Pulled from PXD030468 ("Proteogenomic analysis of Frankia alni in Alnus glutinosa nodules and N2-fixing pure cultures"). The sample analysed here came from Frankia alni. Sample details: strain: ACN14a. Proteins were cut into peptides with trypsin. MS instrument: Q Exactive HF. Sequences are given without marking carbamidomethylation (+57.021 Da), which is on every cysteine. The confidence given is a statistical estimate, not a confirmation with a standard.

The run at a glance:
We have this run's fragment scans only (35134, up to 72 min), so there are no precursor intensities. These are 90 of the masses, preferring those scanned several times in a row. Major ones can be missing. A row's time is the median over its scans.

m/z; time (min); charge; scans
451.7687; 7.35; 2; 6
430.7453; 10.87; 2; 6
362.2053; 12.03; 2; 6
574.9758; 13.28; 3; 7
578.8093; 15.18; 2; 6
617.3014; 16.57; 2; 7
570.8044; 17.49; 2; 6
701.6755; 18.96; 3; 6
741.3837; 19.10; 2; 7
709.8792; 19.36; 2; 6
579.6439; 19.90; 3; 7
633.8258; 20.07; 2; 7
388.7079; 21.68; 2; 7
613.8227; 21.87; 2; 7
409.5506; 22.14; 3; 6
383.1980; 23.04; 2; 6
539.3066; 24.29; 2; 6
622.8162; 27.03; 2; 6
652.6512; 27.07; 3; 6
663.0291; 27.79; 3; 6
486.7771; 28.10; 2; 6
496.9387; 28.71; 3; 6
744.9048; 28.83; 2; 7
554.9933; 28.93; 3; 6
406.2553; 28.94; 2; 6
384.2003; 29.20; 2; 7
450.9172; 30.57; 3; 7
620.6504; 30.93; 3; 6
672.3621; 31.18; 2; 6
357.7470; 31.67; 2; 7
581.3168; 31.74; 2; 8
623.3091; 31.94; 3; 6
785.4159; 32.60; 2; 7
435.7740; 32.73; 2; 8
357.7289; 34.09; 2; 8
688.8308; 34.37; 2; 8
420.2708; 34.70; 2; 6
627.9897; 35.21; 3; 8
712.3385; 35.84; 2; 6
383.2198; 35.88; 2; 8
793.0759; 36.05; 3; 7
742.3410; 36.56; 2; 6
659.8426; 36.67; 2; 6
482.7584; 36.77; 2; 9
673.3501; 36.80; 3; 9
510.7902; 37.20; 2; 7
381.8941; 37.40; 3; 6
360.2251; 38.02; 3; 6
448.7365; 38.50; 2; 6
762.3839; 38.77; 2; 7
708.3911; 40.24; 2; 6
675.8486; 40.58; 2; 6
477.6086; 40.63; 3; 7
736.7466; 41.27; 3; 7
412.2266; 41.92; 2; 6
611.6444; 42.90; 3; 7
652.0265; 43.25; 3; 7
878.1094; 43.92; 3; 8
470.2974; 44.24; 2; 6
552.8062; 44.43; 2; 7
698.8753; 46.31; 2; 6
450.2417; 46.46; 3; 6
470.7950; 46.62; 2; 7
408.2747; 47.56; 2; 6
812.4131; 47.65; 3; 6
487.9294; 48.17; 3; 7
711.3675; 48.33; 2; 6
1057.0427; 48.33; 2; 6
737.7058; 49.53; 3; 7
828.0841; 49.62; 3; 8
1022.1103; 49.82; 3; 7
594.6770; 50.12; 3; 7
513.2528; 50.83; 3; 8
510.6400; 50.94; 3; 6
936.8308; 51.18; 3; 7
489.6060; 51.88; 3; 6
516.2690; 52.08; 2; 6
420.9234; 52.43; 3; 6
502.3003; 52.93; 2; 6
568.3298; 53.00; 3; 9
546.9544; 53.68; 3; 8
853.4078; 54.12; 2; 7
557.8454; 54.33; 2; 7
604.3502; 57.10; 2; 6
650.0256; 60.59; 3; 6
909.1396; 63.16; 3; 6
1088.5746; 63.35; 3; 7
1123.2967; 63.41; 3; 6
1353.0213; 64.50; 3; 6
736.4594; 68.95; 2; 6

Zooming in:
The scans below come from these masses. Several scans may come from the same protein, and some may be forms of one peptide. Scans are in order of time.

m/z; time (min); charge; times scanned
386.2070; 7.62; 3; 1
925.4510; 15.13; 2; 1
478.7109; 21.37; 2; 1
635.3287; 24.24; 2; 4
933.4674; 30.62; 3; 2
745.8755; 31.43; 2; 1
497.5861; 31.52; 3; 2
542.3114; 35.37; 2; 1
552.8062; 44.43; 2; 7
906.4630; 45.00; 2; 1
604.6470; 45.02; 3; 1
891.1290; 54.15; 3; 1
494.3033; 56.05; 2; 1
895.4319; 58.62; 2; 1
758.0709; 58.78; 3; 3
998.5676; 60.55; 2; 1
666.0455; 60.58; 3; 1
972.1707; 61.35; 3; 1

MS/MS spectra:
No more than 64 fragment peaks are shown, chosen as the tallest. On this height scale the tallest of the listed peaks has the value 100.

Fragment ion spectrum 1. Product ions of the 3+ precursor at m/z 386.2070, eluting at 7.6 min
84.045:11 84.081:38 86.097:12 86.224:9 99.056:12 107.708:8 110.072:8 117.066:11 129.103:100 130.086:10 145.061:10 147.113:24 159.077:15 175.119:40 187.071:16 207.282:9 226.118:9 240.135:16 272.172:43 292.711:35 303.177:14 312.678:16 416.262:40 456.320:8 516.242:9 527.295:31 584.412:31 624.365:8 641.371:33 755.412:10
Best hit: GSEKNPQLQR - 95%
Protein: Threonine--tRNA ligase (thrS, Q0RFD7)
Marked peaks: 175.119 = y1, 303.177 = y2, 416.262 = y3, 641.371 = y5, 755.412 = y6, 145.061 = b2, 516.242 = b5, 527.295 = y4-NH3, 312.678 = y5-NH3²⁺, 117.066 = a2, 84.045 = Imm-E-H2O, 84.081 = Imm-K-NH3, 86.097 = Imm-L/I

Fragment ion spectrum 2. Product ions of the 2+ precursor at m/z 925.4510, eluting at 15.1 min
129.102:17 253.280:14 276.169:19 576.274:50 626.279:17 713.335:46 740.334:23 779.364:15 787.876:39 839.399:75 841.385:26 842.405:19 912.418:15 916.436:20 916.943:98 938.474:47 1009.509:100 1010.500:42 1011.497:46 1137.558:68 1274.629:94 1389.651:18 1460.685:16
Best hit: not identified

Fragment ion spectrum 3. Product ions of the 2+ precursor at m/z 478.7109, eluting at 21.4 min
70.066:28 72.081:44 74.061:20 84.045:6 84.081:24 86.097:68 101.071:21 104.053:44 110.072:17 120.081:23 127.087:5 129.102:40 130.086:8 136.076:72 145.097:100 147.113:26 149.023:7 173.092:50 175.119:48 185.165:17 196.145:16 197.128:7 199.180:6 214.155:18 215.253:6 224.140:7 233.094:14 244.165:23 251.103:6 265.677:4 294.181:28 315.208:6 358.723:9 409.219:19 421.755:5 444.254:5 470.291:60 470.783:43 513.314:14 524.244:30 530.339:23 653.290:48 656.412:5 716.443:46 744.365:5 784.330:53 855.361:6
Best hit: TAMEDYAR - 99%
Protein: Threonine--tRNA ligase (thrS, Q0RFD7)
Marked peaks: 175.119 = y1, 409.219 = y3, 524.244 = y4, 653.290 = y5, 784.330 = y6, 855.361 = y7, 173.092 = b2, 74.061 = a1, 145.097 = a2, 84.045 = Imm-E-H2O, 104.053 = Imm-M, 136.076 = Imm-Y

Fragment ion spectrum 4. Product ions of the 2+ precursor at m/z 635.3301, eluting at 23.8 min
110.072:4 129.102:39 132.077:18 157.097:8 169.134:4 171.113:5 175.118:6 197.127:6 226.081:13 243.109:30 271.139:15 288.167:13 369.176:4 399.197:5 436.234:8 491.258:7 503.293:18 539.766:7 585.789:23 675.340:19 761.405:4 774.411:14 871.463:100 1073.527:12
Best hit: GVNQPVGDVATGR - 99%
Protein: Carbamoyl phosphate synthase small chain (carA, Q0RF80)
Marked peaks: 175.118 = y1, 503.293 = y5, 675.340 = y7, 774.411 = y8, 871.463 = y9, 436.234 = y9²⁺, 157.097 = b2, 271.139 = b3, 399.197 = b4, 491.258 = y10-H2O²⁺, 129.102 = a2, 169.134 = int PV-CO, 171.113 = int VA, 197.127 = int PV, 243.109 = int NQ, 369.176 = int PVGD

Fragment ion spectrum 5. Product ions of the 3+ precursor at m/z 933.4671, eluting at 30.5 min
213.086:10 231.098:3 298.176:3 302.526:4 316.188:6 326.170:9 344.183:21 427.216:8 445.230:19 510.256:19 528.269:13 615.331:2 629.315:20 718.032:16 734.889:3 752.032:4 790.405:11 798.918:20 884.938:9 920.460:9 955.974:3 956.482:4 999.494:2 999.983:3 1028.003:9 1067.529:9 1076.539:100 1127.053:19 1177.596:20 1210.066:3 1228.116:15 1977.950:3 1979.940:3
Best hit: (+42.01)-STLTTTPGSAAGDQPAAPAAAPAHRPADR - 90%
Protein: Carbamoyl phosphate synthase small chain (carA, Q0RF80)
Marked peaks: 615.331 = y12²⁺, 734.889 = y15²⁺, 798.918 = y16²⁺, 884.938 = y18²⁺, 920.460 = y19²⁺, 955.974 = y20²⁺, 999.494 = y21²⁺, 1028.003 = y22²⁺, 1076.539 = y23²⁺, 1127.053 = y24²⁺, 1177.596 = y25²⁺, 1228.116 = y26²⁺, 231.098 = b2, 344.183 = b3, 445.230 = b4, 790.405 = y16-NH3²⁺, 1067.529 = y23-H2O²⁺, 213.086 = b2-H2O, 326.170 = b3-H2O, 427.216 = b4-H2O, 528.269 = b5-H2O, 629.315 = b6-H2O, 316.188 = a3, 956.482 = y20²⁺ iso1

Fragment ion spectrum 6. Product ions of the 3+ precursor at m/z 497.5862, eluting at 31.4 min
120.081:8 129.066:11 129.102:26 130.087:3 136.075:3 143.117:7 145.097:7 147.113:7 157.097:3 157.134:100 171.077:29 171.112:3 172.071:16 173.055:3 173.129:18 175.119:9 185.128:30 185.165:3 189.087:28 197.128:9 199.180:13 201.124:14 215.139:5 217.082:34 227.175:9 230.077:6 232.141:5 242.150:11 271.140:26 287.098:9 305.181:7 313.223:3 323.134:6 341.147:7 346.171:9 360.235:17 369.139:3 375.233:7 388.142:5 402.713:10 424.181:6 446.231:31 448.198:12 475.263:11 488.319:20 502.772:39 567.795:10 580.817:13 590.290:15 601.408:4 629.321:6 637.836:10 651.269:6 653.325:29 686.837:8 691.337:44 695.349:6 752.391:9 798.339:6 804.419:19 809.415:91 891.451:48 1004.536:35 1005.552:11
Best hit: TDNGVLSLTDDKGR - 99%
Protein: ATP-binding protein (Partial) (FRAAL6056, Q0RCZ4)
Marked peaks: 175.119 = y1, 232.141 = y2, 360.235 = y3, 475.263 = y4, 590.290 = y5, 691.337 = y6, 346.171 = y6²⁺, 804.419 = y7, 402.713 = y7²⁺, 891.451 = y8, 446.231 = y8²⁺, 1004.536 = y9, 502.772 = y9²⁺, 580.817 = y11²⁺, 637.836 = y12²⁺, 695.349 = y13²⁺, 217.082 = b2, 388.142 = b4, 629.321 = y12-NH3²⁺, 686.837 = y13-NH3²⁺, 189.087 = a2, 271.140 = int NGV, 287.098 = int DNG

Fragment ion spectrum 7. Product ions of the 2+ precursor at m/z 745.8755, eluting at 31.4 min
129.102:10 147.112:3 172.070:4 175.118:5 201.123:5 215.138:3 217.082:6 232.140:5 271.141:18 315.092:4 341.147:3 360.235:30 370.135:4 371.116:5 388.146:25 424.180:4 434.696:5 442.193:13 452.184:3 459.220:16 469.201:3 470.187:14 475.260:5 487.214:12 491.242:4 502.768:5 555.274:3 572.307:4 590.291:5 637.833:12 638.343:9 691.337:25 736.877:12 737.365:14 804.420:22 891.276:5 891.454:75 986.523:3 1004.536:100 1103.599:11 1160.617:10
Same neutral mass as scan 6, at another charge and at about the same time. Recurring here: scan 6's y4, y5, y6, y7, y8, y9, y9²⁺ and y12²⁺.
Best hit: TDNGVLSLTDDKGR - 99%
Protein: ATP-binding protein (Partial) (FRAAL6056, Q0RCZ4)
Marked peaks: 175.118 = y1, 232.140 = y2, 360.235 = y3, 475.260 = y4, 590.291 = y5, 691.337 = y6, 804.420 = y7, 891.454 = y8, 1004.536 = y9, 502.768 = y9²⁺, 1103.599 = y10, 1160.617 = y11, 637.833 = y12²⁺, 217.082 = b2, 388.146 = b4, 487.214 = b5, 986.523 = y9-H2O, 572.307 = y11-NH3²⁺, 370.135 = b4-H2O, 371.116 = b4-NH3, 469.201 = b5-H2O, 470.187 = b5-NH3, 459.220 = a5, 736.877 = p-H2O²⁺, 737.365 = p-NH3²⁺, 172.070 = int NG, 201.123 = int LS, 215.138 = int LT, 271.141 = int NGV

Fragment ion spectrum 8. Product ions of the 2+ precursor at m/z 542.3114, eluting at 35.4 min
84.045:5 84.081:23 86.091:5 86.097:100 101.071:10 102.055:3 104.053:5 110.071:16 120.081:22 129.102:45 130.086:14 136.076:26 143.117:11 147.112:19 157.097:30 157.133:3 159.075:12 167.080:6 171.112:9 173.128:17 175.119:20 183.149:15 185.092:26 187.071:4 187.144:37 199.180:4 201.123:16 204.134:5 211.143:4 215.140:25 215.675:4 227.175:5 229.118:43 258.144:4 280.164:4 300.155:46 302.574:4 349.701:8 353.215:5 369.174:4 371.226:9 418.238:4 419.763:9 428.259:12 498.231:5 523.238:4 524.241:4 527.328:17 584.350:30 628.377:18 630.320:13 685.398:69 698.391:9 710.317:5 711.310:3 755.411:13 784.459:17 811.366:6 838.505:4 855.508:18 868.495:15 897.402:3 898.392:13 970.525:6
Best hit: IDAVTGPAALR - 99%
Protein: Uncharacterized protein (FRAAL6191, Q0RCL0)
Marked peaks: 175.119 = y1, 527.328 = y5, 584.350 = y6, 685.398 = y7, 784.459 = y8, 855.508 = y9, 428.259 = y9²⁺, 970.525 = y10, 229.118 = b2, 300.155 = b3, 201.123 = a2, 143.117 = int AV-CO, 159.075 = int TG, 171.112 = int AV, 187.071 = int DA, 258.144 = int VTG, 353.215 = int PAAL, 86.097 = Imm-L/I

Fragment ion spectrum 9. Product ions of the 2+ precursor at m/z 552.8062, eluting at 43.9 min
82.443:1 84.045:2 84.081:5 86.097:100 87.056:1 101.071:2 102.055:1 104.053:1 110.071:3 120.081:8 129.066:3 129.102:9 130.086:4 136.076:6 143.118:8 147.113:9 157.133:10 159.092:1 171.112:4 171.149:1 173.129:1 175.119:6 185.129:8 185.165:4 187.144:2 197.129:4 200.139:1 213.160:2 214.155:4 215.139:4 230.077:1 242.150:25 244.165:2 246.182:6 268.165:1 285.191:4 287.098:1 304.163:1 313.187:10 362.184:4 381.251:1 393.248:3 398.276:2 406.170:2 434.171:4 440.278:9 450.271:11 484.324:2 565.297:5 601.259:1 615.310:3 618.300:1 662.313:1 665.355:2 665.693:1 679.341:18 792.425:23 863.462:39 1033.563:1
Best hit: unknown

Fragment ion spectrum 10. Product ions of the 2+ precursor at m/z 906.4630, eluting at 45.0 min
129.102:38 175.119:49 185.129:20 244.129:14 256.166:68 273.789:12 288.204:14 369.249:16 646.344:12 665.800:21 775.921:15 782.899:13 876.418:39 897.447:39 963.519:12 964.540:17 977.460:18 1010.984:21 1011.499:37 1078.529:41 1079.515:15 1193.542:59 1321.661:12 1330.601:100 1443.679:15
Best hit: ALALLHDTTPQEFAER - 90%
Protein: HTH-type transcriptional regulator (FRAAL1314, Q0RR48)
Marked peaks: 175.119 = y1, 876.418 = y7, 977.460 = y8, 1078.529 = y9, 1193.542 = y10, 1330.601 = y11, 665.800 = y11²⁺, 1443.679 = y12, 185.129 = b2, 256.166 = b3, 369.249 = b4, 897.447 = p-H2O²⁺

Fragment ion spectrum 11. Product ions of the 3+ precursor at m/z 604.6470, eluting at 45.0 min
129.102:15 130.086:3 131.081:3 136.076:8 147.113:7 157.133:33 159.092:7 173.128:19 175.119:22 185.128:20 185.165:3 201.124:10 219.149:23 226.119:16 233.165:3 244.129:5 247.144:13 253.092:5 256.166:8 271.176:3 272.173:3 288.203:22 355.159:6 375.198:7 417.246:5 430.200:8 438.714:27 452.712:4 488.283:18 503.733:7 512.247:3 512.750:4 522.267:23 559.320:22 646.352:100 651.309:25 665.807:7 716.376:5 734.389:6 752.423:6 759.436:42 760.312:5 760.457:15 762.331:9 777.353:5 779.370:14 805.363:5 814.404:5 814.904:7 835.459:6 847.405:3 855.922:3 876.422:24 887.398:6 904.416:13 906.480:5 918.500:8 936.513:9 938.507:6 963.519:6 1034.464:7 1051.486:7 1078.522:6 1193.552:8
The same neutral mass as scan 10, at another charge and at about the same time. Shared peaks include scan 10's b2, b3, y1, y7, y9, y10 and y11²⁺.
Best hit: ALALLHDTTPQEFAER - 99%
Protein: HTH-type transcriptional regulator (FRAAL1314, Q0RR48)
Marked peaks: 175.119 = y1, 375.198 = y3, 522.267 = y4, 651.309 = y5, 779.370 = y6, 876.422 = y7, 438.714 = y7²⁺, 1078.522 = y9, 1193.552 = y10, 665.807 = y11²⁺, 814.404 = y14²⁺, 185.128 = b2, 256.166 = b3, 835.459 = b8, 936.513 = b9, 430.200 = y7-NH3²⁺, 918.500 = b9-H2O, 157.133 = a2, 355.159 = int PQE, 814.904 = y14²⁺ iso1
Probable second peptide in the scan: VFDKDQNGFISAAELR, charge 3, m/z 603.98; its peaks: 247.144 = b2, 288.203 = y2, 417.246 = y3, 488.283 = y4, 559.320 = y5, 646.352 = y6, 759.436 = y7, 904.416 = b8, 963.519 = y9, 1051.486 = b9

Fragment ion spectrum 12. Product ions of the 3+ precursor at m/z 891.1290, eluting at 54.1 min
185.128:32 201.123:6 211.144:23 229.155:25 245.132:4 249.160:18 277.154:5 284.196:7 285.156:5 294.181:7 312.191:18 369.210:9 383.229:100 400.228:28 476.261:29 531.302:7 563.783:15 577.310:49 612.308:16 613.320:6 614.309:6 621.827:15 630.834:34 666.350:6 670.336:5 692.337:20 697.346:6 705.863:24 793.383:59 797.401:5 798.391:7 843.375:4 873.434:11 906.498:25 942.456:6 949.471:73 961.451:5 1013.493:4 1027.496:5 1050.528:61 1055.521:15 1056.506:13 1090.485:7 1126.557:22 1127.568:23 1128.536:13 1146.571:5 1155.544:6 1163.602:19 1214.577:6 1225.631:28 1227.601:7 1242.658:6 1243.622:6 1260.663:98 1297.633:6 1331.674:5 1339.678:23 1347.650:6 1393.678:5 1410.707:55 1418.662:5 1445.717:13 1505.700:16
Best hit: IAVTSQNHGFAVNAPLTGVTDTPFGR at M+1 - 99%
Protein: Carbamoyl phosphate synthase small chain (carA, Q0RF80)
Marked peaks: 476.261 = y4, 577.310 = y5, 692.337 = y6, 793.383 = y7, 949.471 = y9, 1050.528 = y10, 1163.602 = y11, 1260.663 = y12, 630.834 = y12²⁺, 1331.674 = y13, 666.350 = y13²⁺, 1445.717 = y14, 1243.622 = y24²⁺, 185.128 = b2, 284.196 = b3, 1055.521 = b10, 1126.557 = b11, 563.783 = b11²⁺, 1225.631 = b12, 613.320 = b12²⁺, 1339.678 = b13, 670.336 = b13²⁺, 1410.707 = b14, 705.863 = b14²⁺, 1146.571 = b23²⁺, 1242.658 = y12-H2O, 621.827 = y12-H2O²⁺, 873.434 = y17-NH3²⁺, 1027.496 = y20-NH3²⁺, 697.346 = b7-NH3, 1393.678 = b14-NH3, 201.123 = int VT, 211.144 = int PL, 285.156 = int AVN, 294.181 = int PLT-H2O, 312.191 = int PLT, 369.210 = int PLTG, 383.229 = int APLT, 1127.568 = b11 iso1

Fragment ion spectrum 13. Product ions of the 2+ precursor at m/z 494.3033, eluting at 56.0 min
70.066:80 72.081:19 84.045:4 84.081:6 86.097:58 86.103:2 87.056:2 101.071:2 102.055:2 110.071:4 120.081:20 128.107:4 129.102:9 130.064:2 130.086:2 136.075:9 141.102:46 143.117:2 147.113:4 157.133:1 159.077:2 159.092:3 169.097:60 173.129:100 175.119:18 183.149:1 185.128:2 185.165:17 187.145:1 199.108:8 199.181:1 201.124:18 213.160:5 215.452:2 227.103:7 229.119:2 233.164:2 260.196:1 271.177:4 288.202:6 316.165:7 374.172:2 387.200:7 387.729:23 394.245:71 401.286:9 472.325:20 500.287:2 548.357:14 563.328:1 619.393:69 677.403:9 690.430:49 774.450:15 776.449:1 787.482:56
Best hit: SIPAFAILR - 99%
Protein: Threonine--tRNA ligase (thrS, Q0RFD7)
Marked peaks: 175.119 = y1, 288.202 = y2, 401.286 = y3, 472.325 = y4, 619.393 = y5, 690.430 = y6, 787.482 = y7, 394.245 = y7²⁺, 201.124 = b2, 271.177 = y2-NH3, 173.129 = a2, 141.102 = int PA-CO, 157.133 = int AI-CO, 169.097 = int PA, 185.128 = int AI, 316.165 = int PAF, 387.200 = int PAFA, 500.287 = int PAFAI, 70.066 = Imm-P, 86.097 = Imm-L/I, 120.081 = Imm-F

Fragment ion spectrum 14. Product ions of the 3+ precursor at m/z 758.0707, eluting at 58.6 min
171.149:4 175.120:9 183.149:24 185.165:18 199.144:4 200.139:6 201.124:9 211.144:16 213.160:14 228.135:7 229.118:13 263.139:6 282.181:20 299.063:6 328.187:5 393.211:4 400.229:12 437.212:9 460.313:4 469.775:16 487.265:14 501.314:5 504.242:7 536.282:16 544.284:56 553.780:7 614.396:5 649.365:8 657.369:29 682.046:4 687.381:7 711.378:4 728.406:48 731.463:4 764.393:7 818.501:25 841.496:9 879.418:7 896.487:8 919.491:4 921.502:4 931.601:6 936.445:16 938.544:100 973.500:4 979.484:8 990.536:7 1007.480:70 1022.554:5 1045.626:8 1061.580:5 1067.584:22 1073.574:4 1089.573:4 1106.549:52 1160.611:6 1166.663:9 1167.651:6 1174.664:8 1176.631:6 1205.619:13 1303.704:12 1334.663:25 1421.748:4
Best hit: DLAHVLDDGAVVEPIAIGSPAGR - 99%
Protein: Threonine--tRNA ligase (thrS, Q0RFD7)
Marked peaks: 175.120 = y1, 400.229 = y4, 487.265 = y5, 544.284 = y6, 657.369 = y7, 728.406 = y8, 841.496 = y9, 938.544 = y10, 469.775 = y10²⁺, 1067.584 = y11, 1166.663 = y12, 1022.554 = y21²⁺, 229.118 = b2, 437.212 = b4, 536.282 = b5, 649.365 = b6, 764.393 = b7, 879.418 = b8, 936.445 = b9, 1007.480 = b10, 504.242 = b10²⁺, 1106.549 = b11, 553.780 = b11²⁺, 1205.619 = b12, 1334.663 = b13, 711.378 = y8-NH3, 201.124 = a2, 979.484 = a10, 171.149 = int VV-CO, 183.149 = int PI-CO, 185.165 = int VL-CO, 199.144 = int VV, 211.144 = int PI, 213.160 = int VL, 228.135 = int GAV, 282.181 = int PIA, 328.187 = int VLD

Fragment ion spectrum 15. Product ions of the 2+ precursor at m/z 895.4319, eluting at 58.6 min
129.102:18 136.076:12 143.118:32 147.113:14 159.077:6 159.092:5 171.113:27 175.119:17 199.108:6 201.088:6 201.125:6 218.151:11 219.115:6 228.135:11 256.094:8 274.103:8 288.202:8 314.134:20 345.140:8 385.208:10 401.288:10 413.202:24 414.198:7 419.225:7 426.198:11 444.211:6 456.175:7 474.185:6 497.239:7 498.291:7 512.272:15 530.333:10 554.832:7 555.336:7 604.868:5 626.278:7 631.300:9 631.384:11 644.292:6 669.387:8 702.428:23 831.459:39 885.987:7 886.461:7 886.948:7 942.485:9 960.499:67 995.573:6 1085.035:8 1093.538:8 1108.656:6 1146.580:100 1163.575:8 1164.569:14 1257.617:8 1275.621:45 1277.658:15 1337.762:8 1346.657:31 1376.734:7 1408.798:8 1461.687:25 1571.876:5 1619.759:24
Best hit: AVGTDAEWEEATELLR - 99%
Protein: Threonine--tRNA ligase (thrS, Q0RFD7)
Marked peaks: 175.119 = y1, 288.202 = y2, 401.288 = y3, 530.333 = y4, 631.384 = y5, 831.459 = y7, 960.499 = y8, 1146.580 = y9, 1275.621 = y10, 1346.657 = y11, 1461.687 = y12, 1619.759 = y14, 171.113 = b2, 228.135 = b3, 444.211 = b5, 644.292 = b7, 942.485 = y8-H2O, 1257.617 = y10-H2O, 426.198 = b5-H2O, 497.239 = b6-H2O, 626.278 = b7-H2O, 143.118 = a2, 159.077 = int GT, 201.088 = int AE, 256.094 = int GTD-H2O, 274.103 = int GTD, 345.140 = int GTDA, 159.092 = Imm-W

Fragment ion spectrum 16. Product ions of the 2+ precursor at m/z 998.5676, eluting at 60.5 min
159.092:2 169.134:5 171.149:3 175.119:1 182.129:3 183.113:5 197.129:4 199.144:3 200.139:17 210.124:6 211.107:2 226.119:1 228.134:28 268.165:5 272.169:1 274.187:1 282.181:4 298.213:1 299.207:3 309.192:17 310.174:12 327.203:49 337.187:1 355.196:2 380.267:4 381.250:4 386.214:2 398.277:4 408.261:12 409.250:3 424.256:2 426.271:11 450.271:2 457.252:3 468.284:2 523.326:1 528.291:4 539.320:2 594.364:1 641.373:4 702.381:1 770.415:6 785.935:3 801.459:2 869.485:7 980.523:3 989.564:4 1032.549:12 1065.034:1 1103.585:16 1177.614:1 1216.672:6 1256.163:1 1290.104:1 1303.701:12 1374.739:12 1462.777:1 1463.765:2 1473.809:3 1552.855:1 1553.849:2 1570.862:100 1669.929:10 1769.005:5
Best hit: QVVVPVASLAYVEIAAGGPR - 99%
Protein: ATP-binding protein (Partial) (FRAAL6056, Q0RCZ4)
Marked peaks: 175.119 = y1, 272.169 = y2, 386.214 = y4, 457.252 = y5, 528.291 = y6, 641.373 = y7, 770.415 = y8, 869.485 = y9, 1032.549 = y10, 1103.585 = y11, 1216.672 = y12, 1303.701 = y13, 1374.739 = y14, 1473.809 = y15, 1570.862 = y16, 785.935 = y16²⁺, 1669.929 = y17, 1769.005 = y18, 228.134 = b2, 327.203 = b3, 426.271 = b4, 523.326 = b5, 1552.855 = y16-H2O, 210.124 = b2-H2O, 211.107 = b2-NH3, 309.192 = b3-H2O, 310.174 = b3-NH3, 408.261 = b4-H2O, 200.139 = a2, 299.207 = a3, 398.277 = a4, 989.564 = p-H2O²⁺, 169.134 = int VP-CO, 171.149 = int VV-CO, 197.129 = int VP, 199.144 = int VV, 268.165 = int PVA, 298.213 = int VVV, 355.196 = int PVAS, 468.284 = int PVASL, 539.320 = int PVASLA, 1553.849 = y16-H2O iso1

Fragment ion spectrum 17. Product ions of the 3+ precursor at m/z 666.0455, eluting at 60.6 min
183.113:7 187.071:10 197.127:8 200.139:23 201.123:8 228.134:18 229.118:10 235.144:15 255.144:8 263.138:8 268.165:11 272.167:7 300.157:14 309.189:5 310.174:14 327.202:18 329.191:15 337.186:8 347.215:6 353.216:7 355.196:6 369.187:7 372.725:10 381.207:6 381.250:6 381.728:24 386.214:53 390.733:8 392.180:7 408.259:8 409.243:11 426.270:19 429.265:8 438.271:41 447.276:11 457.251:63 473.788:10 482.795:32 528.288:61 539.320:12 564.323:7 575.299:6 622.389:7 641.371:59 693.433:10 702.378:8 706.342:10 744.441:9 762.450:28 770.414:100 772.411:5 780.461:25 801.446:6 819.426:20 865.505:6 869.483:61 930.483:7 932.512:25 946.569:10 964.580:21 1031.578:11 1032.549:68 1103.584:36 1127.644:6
The same neutral mass as scan 16, in a different charge state and at about the same time. The peaks in common include that scan's y4, y5, y6, y7, y8, y9, y10 and y11.
Best hit: QVVVPVASLAYVEIAAGGPR - 99%
Protein: ATP-binding protein (Partial) (FRAAL6056, Q0RCZ4)
Marked peaks: 329.191 = y3, 386.214 = y4, 457.251 = y5, 528.288 = y6, 641.371 = y7, 770.414 = y8, 869.483 = y9, 1032.549 = y10, 1103.584 = y11, 228.134 = b2, 327.202 = b3, 426.270 = b4, 622.389 = b6, 693.433 = b7, 780.461 = b8, 964.580 = b10, 1127.644 = b11, 255.144 = y2-NH3, 369.187 = y4-NH3, 309.189 = b3-H2O, 310.174 = b3-NH3, 408.259 = b4-H2O, 409.243 = b4-NH3, 762.450 = b8-H2O, 946.569 = b10-H2O, 200.139 = a2, 183.113 = int SL-H2O, 197.127 = int VP, 201.123 = int SL, 229.118 = int VE, 235.144 = int YV-CO, 263.138 = int YV, 268.165 = int PVA, 355.196 = int PVAS, 392.180 = int YVE, 539.320 = int PVASLA

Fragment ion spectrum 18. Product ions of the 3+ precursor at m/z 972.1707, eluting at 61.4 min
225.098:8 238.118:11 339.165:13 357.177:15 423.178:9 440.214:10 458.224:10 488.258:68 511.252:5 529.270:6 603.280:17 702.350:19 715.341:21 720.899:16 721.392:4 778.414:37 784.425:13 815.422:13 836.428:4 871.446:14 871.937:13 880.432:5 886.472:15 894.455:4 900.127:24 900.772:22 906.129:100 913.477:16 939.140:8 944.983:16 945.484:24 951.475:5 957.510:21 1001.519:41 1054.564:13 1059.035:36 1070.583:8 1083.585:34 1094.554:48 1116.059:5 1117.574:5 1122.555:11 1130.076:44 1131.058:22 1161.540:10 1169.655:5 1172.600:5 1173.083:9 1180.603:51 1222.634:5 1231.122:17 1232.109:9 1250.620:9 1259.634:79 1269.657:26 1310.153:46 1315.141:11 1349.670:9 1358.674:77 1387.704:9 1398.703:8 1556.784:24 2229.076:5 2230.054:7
Best hit: VVPTGTTAADLFADDRDVIAALVDGQQR - 99%
Protein: Threonine--tRNA ligase (thrS, Q0RFD7)
Marked peaks: 488.258 = y4, 603.280 = y5, 702.350 = y6, 815.422 = y7, 886.472 = y8, 957.510 = y9, 1070.583 = y10, 1169.655 = y11, 720.899 = y13²⁺, 778.414 = y14²⁺, 871.446 = y16²⁺, 944.983 = y17²⁺, 1001.519 = y18²⁺, 1059.035 = y19²⁺, 1094.554 = y20²⁺, 1130.076 = y21²⁺, 1180.603 = y22²⁺, 1231.122 = y23²⁺, 1259.634 = y24²⁺, 1310.153 = y25²⁺, 1358.674 = y26²⁺, 939.140 = y27³⁺, 913.477 = b10, 1250.620 = y24-H2O²⁺, 1349.670 = y26-H2O²⁺, 357.177 = int PTGT, 458.224 = int PTGTT, 945.484 = y17²⁺ iso1

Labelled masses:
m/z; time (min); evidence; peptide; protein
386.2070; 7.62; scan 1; GSEKNPQLQR; thrS
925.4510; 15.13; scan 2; unassigned; -
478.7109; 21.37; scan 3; TAMEDYAR; thrS
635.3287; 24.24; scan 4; GVNQPVGDVATGR; carA
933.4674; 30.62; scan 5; (+42.01)-STLTTTPGSAAGDQPAAPAAAPAHRPADR; carA
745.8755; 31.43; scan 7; TDNGVLSLTDDKGR; ATP-binding protein (Partial) (Q0RCZ4)
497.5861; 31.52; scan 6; TDNGVLSLTDDKGR; ATP-binding protein (Partial) (Q0RCZ4)
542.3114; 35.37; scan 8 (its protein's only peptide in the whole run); IDAVTGPAALR; Uncharacterized protein (Q0RCL0) (rests on one peptide)
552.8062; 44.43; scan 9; unassigned; -
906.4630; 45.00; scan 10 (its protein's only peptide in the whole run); ALALLHDTTPQEFAER; HTH-type transcriptional regulator (Q0RR48) (rests on one peptide)
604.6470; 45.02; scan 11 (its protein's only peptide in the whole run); ALALLHDTTPQEFAER; HTH-type transcriptional regulator (Q0RR48) (rests on one peptide)
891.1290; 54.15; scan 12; IAVTSQNHGFAVNAPLTGVTDTPFGR at M+1; carA
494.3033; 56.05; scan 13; SIPAFAILR; thrS
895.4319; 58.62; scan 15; AVGTDAEWEEATELLR; thrS
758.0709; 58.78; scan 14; DLAHVLDDGAVVEPIAIGSPAGR; thrS
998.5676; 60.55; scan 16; QVVVPVASLAYVEIAAGGPR; ATP-binding protein (Partial) (Q0RCZ4)
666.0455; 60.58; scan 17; QVVVPVASLAYVEIAAGGPR; ATP-binding protein (Partial) (Q0RCZ4)
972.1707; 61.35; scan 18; VVPTGTTAADLFADDRDVIAALVDGQQR; thrS

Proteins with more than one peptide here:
- Scans 1, 3, 13, 14, 15 and 18: 6 peptides of Threonine--tRNA ligase (thrS, Q0RFD7). These scans cover residues 46-96, 242-250, 258-267, 326-333 and 481-496 of its 692 residues.
- Scans 4, 5 and 12: 3 peptides of Carbamoyl phosphate synthase small chain (carA, Q0RF80). These scans cover residues 2-30 and 328-366 of its 431 residues.
- Scans 6, 7, 16 and 17: 2 peptides of ATP-binding protein (Partial) (FRAAL6056, Q0RCZ4). These scans cover residues 29-62 of its 68 residues.